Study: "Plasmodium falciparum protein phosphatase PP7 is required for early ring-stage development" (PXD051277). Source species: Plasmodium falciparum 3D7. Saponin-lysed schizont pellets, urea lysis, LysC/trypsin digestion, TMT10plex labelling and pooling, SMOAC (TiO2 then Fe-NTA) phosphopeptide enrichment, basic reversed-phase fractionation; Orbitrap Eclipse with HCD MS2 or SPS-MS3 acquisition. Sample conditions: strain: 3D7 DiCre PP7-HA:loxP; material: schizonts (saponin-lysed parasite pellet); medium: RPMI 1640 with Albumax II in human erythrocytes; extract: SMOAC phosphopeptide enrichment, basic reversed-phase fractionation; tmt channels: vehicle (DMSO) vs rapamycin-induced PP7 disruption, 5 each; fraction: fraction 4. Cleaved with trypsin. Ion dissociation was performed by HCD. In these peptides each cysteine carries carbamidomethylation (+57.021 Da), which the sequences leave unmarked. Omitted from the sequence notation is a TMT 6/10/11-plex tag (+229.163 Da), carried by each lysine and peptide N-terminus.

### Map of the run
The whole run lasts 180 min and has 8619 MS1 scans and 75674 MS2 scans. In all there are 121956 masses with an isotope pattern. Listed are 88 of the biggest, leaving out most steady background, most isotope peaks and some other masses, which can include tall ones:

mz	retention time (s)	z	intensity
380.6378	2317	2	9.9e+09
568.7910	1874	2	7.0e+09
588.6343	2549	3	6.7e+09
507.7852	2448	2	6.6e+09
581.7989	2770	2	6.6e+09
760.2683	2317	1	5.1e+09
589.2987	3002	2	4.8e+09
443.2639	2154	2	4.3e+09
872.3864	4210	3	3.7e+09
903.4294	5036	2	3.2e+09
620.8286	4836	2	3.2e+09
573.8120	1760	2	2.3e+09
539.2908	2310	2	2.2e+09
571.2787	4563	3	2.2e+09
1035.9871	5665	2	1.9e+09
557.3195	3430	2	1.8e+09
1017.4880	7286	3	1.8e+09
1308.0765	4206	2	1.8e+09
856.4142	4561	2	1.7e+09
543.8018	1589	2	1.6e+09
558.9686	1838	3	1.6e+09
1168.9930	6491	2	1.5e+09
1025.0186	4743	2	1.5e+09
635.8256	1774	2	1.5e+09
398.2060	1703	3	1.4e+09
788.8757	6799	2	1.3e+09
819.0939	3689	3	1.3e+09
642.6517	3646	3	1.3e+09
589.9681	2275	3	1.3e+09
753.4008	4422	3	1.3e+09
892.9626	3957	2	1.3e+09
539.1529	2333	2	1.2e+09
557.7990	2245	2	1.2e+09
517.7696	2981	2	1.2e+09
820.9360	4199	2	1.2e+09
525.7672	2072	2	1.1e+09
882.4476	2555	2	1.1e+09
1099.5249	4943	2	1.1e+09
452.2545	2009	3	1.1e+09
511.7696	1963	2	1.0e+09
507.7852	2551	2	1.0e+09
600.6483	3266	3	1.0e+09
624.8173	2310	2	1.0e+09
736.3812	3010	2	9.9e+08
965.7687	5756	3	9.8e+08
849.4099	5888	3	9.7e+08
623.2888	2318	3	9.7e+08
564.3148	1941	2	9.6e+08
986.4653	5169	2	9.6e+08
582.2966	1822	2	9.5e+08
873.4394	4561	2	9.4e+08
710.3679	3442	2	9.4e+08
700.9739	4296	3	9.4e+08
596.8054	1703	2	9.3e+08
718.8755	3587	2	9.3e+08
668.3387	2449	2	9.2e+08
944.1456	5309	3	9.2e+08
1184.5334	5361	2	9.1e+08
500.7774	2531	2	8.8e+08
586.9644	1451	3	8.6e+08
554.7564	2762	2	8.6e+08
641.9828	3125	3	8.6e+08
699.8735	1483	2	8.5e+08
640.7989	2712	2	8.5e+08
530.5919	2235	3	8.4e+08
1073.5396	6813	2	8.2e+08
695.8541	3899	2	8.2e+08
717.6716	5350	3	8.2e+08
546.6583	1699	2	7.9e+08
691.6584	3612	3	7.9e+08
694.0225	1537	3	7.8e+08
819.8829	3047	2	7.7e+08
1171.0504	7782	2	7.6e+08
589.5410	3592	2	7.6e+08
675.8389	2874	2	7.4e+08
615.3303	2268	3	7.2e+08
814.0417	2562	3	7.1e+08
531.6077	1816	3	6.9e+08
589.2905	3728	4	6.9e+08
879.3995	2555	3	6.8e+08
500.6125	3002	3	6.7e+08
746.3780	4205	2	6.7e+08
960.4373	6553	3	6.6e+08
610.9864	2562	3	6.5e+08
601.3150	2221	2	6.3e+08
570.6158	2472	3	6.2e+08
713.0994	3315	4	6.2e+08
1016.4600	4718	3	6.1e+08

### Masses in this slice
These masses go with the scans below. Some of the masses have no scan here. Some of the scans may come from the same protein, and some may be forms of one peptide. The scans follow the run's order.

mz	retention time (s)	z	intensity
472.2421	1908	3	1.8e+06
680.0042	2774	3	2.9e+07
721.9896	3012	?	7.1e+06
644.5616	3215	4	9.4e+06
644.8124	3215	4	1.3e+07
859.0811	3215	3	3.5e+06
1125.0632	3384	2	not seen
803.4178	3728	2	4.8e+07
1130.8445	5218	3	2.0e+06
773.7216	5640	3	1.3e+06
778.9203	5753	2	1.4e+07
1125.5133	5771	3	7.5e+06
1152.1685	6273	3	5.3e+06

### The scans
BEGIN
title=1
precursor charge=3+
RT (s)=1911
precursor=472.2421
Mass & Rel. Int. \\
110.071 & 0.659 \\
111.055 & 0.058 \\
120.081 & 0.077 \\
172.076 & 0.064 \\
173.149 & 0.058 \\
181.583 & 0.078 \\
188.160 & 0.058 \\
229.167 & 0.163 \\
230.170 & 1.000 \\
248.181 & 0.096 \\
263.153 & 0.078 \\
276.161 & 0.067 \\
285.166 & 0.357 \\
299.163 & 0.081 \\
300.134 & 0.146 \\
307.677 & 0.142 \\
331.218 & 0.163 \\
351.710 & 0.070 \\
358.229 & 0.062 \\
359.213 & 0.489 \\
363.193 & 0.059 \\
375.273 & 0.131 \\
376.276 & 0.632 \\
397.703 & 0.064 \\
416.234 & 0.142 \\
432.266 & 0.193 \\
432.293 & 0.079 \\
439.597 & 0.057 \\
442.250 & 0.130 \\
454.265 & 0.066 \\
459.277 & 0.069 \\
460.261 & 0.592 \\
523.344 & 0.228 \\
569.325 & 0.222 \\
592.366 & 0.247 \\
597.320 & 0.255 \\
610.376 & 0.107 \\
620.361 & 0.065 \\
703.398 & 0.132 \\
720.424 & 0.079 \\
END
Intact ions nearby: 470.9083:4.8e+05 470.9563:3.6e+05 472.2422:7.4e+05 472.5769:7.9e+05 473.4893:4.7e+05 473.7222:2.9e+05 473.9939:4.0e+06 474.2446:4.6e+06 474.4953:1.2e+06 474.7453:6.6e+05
Putative peptide: ETHQS(+79.97)FK (0.99)
Peak identities: 110.071 H immonium, 120.081 F immonium, 230.170 cleaved tag, 299.163 b3++, 331.218 a1, 359.213 b1, 363.193 b4++, 376.276 y1, 397.703 b5-H3PO4++, 432.266 a2, 442.250 b2-H2O, 460.261 b2, 523.344 y2, 569.325 a3, 592.366 y3-H3PO4, 597.320 b3, 720.424 y4-H3PO4

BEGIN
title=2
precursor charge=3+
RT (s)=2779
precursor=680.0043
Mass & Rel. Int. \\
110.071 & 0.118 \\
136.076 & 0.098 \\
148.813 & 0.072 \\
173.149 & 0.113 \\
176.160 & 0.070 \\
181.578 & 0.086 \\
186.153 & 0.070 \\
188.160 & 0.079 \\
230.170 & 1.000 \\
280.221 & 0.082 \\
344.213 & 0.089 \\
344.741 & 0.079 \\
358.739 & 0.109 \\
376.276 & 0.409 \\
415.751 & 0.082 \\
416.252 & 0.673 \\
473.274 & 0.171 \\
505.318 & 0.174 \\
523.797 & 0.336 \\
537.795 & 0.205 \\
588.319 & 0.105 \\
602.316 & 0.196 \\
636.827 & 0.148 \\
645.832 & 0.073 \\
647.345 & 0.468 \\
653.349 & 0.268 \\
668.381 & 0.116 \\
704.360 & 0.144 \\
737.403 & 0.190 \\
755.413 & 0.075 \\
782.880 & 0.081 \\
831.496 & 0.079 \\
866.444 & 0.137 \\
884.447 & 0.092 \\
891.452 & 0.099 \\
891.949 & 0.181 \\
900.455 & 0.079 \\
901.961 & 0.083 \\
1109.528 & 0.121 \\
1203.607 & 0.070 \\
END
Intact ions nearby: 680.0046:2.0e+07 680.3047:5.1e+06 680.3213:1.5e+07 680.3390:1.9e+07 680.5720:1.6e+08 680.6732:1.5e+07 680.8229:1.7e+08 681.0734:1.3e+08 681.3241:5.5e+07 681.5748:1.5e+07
Putative peptide: KEDNEES(+79.97)YEK (0.99)
Peak identities: 136.076 Y immonium, 230.170 cleaved tag, 358.739 b2++, 376.276 y1, 416.252 b3++, 473.274 b4++, 505.318 y2, 537.795 b5++, 602.316 b6++, 636.827 b7-H3PO4++, 647.345 parent-H3PO4+++, 668.381 y3, 737.403 y4-H3PO4, 782.880 b9-H3PO4++, 831.496 b3, 866.444 y5-H3PO4, 1109.528 y7-H3PO4

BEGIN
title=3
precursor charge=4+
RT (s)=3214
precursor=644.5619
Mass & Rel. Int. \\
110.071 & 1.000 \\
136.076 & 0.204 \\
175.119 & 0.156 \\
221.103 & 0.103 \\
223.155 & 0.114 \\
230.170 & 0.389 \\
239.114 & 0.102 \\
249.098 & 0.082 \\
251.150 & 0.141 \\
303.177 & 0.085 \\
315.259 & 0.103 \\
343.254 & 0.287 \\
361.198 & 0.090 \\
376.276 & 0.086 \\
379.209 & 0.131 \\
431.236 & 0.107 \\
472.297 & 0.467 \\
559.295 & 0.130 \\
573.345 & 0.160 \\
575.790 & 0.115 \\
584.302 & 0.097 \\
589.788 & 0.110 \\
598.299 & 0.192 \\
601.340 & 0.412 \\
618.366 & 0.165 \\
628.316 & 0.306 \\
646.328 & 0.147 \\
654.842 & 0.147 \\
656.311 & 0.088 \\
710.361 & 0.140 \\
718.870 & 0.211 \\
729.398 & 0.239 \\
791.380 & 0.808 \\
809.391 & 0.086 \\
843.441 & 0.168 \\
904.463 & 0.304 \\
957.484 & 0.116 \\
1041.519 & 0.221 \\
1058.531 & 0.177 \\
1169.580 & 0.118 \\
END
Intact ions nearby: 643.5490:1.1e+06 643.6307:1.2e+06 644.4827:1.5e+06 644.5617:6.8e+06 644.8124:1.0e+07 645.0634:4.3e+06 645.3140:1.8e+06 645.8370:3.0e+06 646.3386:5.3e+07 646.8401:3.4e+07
Putative peptide: LEEQNNTHLQHLYS(+79.97)QQQR (0.99)
Peak identities: 110.071 H immonium, 136.076 Y immonium, 175.119 y1, 221.103 int TH-H2O, 223.155 int HL-CO, 230.170 cleaved tag, 239.114 int TH, 251.150 int HL, 303.177 y2, 315.259 a1, 343.254 b1, 379.209 int HLQ, 431.236 y3, 472.297 b2, 559.295 y4, 573.345 a3, 589.788 b8-NH3++, 598.299 b8++, 601.340 b3, 628.316 y5-H3PO4, 646.328 b9-NH3++, 654.842 b9++, 710.361 b10-NH3++, 718.870 b10++, 729.398 b4, 791.380 y6-H3PO4, 843.441 b5, 904.463 y7-H3PO4, 957.484 b6, 1058.531 b7, 1169.580 y9-H3PO4

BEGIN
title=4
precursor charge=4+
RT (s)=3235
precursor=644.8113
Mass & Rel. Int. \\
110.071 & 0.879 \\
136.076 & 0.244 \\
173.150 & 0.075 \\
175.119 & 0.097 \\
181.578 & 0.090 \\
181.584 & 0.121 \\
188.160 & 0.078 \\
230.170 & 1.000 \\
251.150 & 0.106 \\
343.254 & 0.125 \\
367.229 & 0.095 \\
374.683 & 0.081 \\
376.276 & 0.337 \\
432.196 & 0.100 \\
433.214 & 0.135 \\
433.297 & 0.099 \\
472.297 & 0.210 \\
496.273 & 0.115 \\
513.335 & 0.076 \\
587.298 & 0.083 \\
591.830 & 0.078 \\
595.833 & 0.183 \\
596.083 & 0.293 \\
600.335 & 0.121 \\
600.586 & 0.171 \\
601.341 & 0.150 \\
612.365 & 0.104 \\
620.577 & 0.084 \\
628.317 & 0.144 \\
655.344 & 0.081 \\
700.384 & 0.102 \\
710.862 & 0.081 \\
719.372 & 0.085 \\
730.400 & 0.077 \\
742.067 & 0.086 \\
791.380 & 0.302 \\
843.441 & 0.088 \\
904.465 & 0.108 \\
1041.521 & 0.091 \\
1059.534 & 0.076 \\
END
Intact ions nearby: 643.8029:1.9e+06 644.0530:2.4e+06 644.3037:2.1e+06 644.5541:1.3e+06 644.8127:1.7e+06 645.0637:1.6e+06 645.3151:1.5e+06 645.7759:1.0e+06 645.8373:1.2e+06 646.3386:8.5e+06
Putative peptide: LEEQNNTHLQHLYS(+79.97)QQQR with an M+1 precursor (0.65)
Peak identities: 110.071 H immonium, 136.076 Y immonium, 175.119 y1, 230.170 cleaved tag, 343.254 b1, 472.297 b2, 601.341 b3, 628.317 y5-H3PO4, 791.380 y6-H3PO4, 843.441 b5, 904.465 y7-H3PO4

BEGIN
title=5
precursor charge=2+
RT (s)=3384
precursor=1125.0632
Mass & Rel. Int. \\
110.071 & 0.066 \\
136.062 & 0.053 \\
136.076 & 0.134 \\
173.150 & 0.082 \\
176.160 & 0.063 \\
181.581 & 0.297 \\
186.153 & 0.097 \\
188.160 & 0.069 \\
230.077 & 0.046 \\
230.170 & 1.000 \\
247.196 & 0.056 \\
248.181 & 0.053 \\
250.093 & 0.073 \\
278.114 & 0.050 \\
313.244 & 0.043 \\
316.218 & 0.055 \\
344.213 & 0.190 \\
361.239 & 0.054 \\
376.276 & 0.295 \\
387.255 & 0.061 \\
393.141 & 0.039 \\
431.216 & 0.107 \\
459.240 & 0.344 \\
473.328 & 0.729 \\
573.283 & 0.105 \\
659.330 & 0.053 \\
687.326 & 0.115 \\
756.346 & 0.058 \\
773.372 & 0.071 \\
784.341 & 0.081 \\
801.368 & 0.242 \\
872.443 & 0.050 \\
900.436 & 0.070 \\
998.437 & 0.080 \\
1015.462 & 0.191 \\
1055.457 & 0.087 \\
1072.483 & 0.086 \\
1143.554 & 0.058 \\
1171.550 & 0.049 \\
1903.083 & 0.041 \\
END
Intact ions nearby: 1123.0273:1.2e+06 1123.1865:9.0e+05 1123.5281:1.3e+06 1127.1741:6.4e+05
Putative peptide: NDNNNVDGVYNDNVPK (0.99)
Peak identities: 136.076 Y immonium, 230.077 int DN, 230.170 cleaved tag, 278.114 int YN, 316.218 a1, 344.213 b1, 376.276 y1, 393.141 int YND, 459.240 b2, 473.328 y2, 573.283 b3, 659.330 a4, 687.326 b4, 773.372 a5, 784.341 b5-NH3, 801.368 b5, 872.443 a6, 900.436 b6, 998.437 b7-NH3, 1015.462 b7, 1055.457 b8-NH3, 1072.483 b8, 1143.554 a9, 1171.550 b9

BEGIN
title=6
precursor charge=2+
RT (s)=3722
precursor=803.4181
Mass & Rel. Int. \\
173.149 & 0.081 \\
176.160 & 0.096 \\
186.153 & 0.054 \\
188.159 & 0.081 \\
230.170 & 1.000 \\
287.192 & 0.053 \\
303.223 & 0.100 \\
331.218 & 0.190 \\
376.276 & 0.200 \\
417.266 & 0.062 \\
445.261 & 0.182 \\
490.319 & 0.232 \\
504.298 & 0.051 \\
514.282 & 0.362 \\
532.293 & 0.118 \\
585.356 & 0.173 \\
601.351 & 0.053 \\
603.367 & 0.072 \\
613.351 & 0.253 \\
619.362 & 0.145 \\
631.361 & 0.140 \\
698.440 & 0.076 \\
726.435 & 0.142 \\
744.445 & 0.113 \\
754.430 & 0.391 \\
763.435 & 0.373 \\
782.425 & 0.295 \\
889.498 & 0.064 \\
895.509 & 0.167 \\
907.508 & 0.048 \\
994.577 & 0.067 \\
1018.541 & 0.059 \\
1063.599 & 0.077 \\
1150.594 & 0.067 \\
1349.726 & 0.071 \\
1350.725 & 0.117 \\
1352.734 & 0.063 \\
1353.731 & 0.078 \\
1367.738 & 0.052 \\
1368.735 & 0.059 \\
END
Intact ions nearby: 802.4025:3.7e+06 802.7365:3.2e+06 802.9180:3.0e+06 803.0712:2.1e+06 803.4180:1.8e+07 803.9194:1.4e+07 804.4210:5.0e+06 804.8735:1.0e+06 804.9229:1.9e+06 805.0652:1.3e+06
Putative peptide: TNS(+79.97)VIYENK (0.99)
Peak identities: 230.170 cleaved tag, 303.223 a1, 331.218 b1, 376.276 y1, 417.266 a2, 445.261 b2, 490.319 y2, 514.282 b3-H3PO4, 601.351 y3-H2O, 613.351 b4-H3PO4, 619.362 y3, 726.435 b5-H3PO4, 754.430 parent-H3PO4++, 782.425 y4, 889.498 b6-H3PO4, 895.509 y5, 994.577 y6, 1018.541 b7-H3PO4, 1063.599 y7-H3PO4

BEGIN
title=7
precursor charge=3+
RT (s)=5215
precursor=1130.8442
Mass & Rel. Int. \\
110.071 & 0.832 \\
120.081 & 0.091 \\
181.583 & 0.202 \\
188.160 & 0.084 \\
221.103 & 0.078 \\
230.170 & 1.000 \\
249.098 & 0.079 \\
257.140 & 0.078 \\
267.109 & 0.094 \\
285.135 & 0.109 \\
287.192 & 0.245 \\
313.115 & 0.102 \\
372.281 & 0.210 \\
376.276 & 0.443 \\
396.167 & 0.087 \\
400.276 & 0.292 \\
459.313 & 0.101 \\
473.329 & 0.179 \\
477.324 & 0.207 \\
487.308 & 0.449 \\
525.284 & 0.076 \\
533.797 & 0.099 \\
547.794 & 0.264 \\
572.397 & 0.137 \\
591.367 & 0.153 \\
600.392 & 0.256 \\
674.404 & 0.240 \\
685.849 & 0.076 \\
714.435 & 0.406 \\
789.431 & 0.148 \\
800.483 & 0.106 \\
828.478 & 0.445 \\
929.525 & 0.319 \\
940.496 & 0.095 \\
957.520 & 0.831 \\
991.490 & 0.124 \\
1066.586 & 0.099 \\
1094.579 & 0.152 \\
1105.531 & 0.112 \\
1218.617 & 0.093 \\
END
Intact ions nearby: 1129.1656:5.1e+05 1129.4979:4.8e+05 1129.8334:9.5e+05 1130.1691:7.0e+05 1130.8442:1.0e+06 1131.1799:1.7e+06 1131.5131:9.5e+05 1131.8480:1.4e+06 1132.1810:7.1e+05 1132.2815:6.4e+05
Putative peptide: GISLNNEHFENDTNDVLNS(+79.97)DDM(+15.99)NTK (0.80) / GISLNNEHFENDT(+79.97)NDVLNSDDM(+15.99)NTK (0.15)
These differ only in where the modification sits.
Peak identities, taking the likeliest candidate: 110.071 H immonium, 120.081 F immonium, 230.170 cleaved tag, 249.098 int EH-H2O, 257.140 int HF-CO, 267.109 int EH, 285.135 int HF, 287.192 b1, 372.281 a2, 376.276 y1, 400.276 b2, 459.313 a3, 477.324 y2, 487.308 b3, 547.794 b8++, 572.397 a4, 591.367 y3, 600.392 b4, 674.404 y4-CH4SO, 685.849 b10++, 714.435 b5, 789.431 y5-CH4SO, 800.483 a6, 828.478 b6, 929.525 a7, 940.496 b7-NH3, 957.520 b7, 1066.586 a8, 1094.579 b8

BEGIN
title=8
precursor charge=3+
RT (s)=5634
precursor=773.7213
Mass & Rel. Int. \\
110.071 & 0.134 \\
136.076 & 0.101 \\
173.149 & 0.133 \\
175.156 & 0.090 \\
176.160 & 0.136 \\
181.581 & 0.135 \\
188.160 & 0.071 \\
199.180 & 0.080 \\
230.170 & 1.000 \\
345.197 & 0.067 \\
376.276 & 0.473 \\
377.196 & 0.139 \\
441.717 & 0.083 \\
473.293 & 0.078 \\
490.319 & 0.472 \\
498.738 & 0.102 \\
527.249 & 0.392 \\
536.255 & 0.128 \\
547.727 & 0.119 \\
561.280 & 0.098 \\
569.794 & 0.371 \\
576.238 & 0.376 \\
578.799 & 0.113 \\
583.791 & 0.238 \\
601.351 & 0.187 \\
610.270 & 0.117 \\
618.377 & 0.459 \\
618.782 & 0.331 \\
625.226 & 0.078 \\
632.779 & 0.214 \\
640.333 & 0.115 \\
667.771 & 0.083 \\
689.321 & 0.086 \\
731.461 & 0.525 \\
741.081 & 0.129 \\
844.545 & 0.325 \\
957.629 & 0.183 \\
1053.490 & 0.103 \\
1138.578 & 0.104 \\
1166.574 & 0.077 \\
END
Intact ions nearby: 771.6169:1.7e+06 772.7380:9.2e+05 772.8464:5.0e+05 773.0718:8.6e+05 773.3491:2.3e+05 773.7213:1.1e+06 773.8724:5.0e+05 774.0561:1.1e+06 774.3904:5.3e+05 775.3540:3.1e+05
Putative peptide: S(+79.97)RDNS(+79.97)ENGIIILQNK (0.99)
Peak identities: 230.170 cleaved tag, 376.276 y1, 473.293 y2-NH3, 490.319 y2, 547.727 b7-H3PO4++, 576.238 b8-H3PO4++, 601.351 y3-NH3, 618.377 y3, 625.226 b8++, 632.779 b9-H3PO4++, 689.321 b10-H3PO4++, 731.461 y4, 844.545 y5, 957.629 y6

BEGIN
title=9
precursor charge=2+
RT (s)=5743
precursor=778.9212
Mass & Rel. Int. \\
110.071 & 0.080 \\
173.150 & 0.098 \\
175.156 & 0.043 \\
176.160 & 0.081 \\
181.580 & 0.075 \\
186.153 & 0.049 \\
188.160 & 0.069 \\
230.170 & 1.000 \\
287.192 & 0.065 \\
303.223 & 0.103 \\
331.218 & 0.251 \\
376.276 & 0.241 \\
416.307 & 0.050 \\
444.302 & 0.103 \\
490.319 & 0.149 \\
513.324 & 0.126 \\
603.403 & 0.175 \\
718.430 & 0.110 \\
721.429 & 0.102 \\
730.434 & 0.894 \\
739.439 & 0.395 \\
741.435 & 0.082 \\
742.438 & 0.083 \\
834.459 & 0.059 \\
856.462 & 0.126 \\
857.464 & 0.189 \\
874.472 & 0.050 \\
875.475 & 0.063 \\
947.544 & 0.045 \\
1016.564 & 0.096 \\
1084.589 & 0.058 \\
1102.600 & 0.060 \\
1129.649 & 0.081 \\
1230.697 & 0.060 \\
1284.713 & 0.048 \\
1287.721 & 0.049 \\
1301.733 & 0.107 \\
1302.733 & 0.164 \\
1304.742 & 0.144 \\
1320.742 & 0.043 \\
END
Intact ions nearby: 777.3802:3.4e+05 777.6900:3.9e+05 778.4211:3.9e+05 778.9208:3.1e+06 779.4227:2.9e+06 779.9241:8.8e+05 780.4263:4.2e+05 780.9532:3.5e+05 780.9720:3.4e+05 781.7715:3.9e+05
Putative peptide: TIS(+79.97)LDDINK (0.99)
Peak identities: 230.170 cleaved tag, 303.223 a1, 331.218 b1, 376.276 y1, 416.307 a2, 444.302 b2, 490.319 y2, 513.324 b3-H3PO4, 603.403 y3, 718.430 y4, 741.435 b5-H3PO4, 856.462 b6-H3PO4

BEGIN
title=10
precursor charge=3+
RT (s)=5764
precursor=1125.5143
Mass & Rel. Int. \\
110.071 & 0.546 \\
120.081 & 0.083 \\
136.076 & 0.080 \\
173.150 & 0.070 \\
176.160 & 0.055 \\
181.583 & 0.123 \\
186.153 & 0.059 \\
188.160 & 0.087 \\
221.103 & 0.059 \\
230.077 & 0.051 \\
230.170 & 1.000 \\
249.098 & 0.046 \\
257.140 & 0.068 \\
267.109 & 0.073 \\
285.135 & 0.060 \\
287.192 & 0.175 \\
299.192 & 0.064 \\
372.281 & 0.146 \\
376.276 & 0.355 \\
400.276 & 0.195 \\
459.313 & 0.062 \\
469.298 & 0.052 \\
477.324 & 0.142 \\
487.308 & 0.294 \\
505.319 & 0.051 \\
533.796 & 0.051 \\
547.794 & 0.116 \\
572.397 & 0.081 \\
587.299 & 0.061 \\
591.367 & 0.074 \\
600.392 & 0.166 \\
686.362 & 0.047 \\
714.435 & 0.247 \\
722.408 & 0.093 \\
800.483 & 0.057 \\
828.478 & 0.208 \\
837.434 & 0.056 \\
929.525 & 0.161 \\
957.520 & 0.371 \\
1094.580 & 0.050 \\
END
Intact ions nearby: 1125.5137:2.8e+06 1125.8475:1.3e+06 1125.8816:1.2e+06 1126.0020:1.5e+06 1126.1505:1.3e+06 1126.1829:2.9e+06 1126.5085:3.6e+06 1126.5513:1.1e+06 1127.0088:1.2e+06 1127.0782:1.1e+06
Putative peptide: GISLNNEHFENDTNDVLNS(+79.97)DDMNTK (0.75) / GISLNNEHFENDT(+79.97)NDVLNSDDMNTK (0.25)
These differ only in where the modification sits.
Peak identities, taking the likeliest candidate: 110.071 H immonium, 120.081 F immonium, 230.077 int ND, 230.170 cleaved tag, 249.098 int EH-H2O, 257.140 int HF-CO, 267.109 int EH, 285.135 int HF, 287.192 b1, 372.281 a2, 376.276 y1, 400.276 b2, 459.313 a3, 469.298 b3-H2O, 477.324 y2, 487.308 b3, 547.794 b8++, 572.397 a4, 591.367 y3, 600.392 b4, 714.435 b5, 722.408 y4, 800.483 a6, 828.478 b6, 837.434 y5, 929.525 a7, 957.520 b7, 1094.580 b8

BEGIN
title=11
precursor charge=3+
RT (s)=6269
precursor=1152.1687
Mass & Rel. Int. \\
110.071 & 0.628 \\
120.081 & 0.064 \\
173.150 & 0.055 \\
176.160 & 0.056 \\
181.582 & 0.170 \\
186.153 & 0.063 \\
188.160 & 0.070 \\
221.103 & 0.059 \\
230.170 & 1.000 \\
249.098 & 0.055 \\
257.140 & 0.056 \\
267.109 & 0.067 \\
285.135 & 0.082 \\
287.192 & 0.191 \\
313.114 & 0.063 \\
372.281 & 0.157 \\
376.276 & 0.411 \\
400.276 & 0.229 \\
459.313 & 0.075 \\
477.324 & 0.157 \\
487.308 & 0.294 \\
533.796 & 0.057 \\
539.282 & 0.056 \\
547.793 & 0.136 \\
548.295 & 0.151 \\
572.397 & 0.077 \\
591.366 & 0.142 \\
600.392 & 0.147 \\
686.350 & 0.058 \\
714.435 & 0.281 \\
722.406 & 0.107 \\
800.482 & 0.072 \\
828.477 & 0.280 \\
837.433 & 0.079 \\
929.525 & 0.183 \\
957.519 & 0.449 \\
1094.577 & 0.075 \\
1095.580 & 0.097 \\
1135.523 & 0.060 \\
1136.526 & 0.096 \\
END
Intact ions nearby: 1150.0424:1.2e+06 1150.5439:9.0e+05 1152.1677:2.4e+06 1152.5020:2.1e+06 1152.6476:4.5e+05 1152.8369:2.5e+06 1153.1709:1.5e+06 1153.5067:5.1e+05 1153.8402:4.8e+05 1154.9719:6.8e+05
Putative peptide: GISLNNEHFENDT(+79.97)NDVLNS(+79.97)DDMNTK (0.99)
Peak identities: 110.071 H immonium, 120.081 F immonium, 230.170 cleaved tag, 249.098 int EH-H2O, 257.140 int HF-CO, 267.109 int EH, 285.135 int HF, 287.192 b1, 372.281 a2, 376.276 y1, 400.276 b2, 459.313 a3, 477.324 y2, 487.308 b3, 539.282 b8-NH3++, 547.793 b8++, 548.295 b8++ iso1, 572.397 a4, 591.366 y3, 600.392 b4, 714.435 b5, 722.406 y4, 800.482 a6, 828.477 b6, 837.433 y5, 929.525 a7, 957.519 b7, 1094.577 b8, 1095.580 b8 iso1, 1135.523 y8-H3PO4

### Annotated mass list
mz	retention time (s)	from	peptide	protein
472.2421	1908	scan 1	ETHQS(+79.97)FK	Eukaryotic translation initiation factor subunit eIF2A, putative (Q8IJL2)
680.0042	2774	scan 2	KEDNEES(+79.97)YEK	DNA2/NAM7 helicase, putative (Q8IJU3)
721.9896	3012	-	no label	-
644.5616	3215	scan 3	LEEQNNTHLQHLYS(+79.97)QQQR	Eukaryotic translation initiation factor subunit eIF2A, putative (Q8IJL2)
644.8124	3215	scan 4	LEEQNNTHLQHLYS(+79.97)QQQR with an M+1 precursor (uncertain)	Eukaryotic translation initiation factor subunit eIF2A, putative (Q8IJL2), if the peptide is right
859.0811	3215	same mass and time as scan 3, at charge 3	LEEQNNTHLQHLYS(+79.97)QQQR	Eukaryotic translation initiation factor subunit eIF2A, putative (Q8IJL2)
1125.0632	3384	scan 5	NDNNNVDGVYNDNVPK	Eukaryotic translation initiation factor subunit eIF2A, putative (Q8IJL2)
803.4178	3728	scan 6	TNS(+79.97)VIYENK	Eukaryotic translation initiation factor subunit eIF2A, putative (Q8IJL2)
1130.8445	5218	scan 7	GISLNNEHFENDTNDVLNS(+79.97)DDM(+15.99)NTK (site uncertain)	DNA2/NAM7 helicase, putative (Q8IJU3)
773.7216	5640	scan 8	S(+79.97)RDNS(+79.97)ENGIIILQNK	Eukaryotic translation initiation factor subunit eIF2A, putative (Q8IJL2)
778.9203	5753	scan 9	TIS(+79.97)LDDINK	Eukaryotic translation initiation factor subunit eIF2A, putative (Q8IJL2)
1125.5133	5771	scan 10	GISLNNEHFENDTNDVLNS(+79.97)DDMNTK (site uncertain)	DNA2/NAM7 helicase, putative (Q8IJU3)
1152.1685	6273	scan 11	GISLNNEHFENDT(+79.97)NDVLNS(+79.97)DDMNTK	DNA2/NAM7 helicase, putative (Q8IJU3)

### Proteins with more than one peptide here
- Scans 1, 3, 5, 6, 8 and 9: 6 peptides of Eukaryotic translation initiation factor subunit eIF2A, putative (PF3D7_1019000, Q8IJL2). These scans cover residues 874-888, 1022-1030, 1083-1098, 1430-1436, 1704-1712 and 2121-2138 of its 2405 residues. Scan 4 may belong here too.
- Scans 2, 7, 10 and 11: 2 peptides of DNA2/NAM7 helicase, putative (PF3D7_1010200, Q8IJU3). These scans cover residues 1745-1769 and 1773-1782 of its 1839 residues.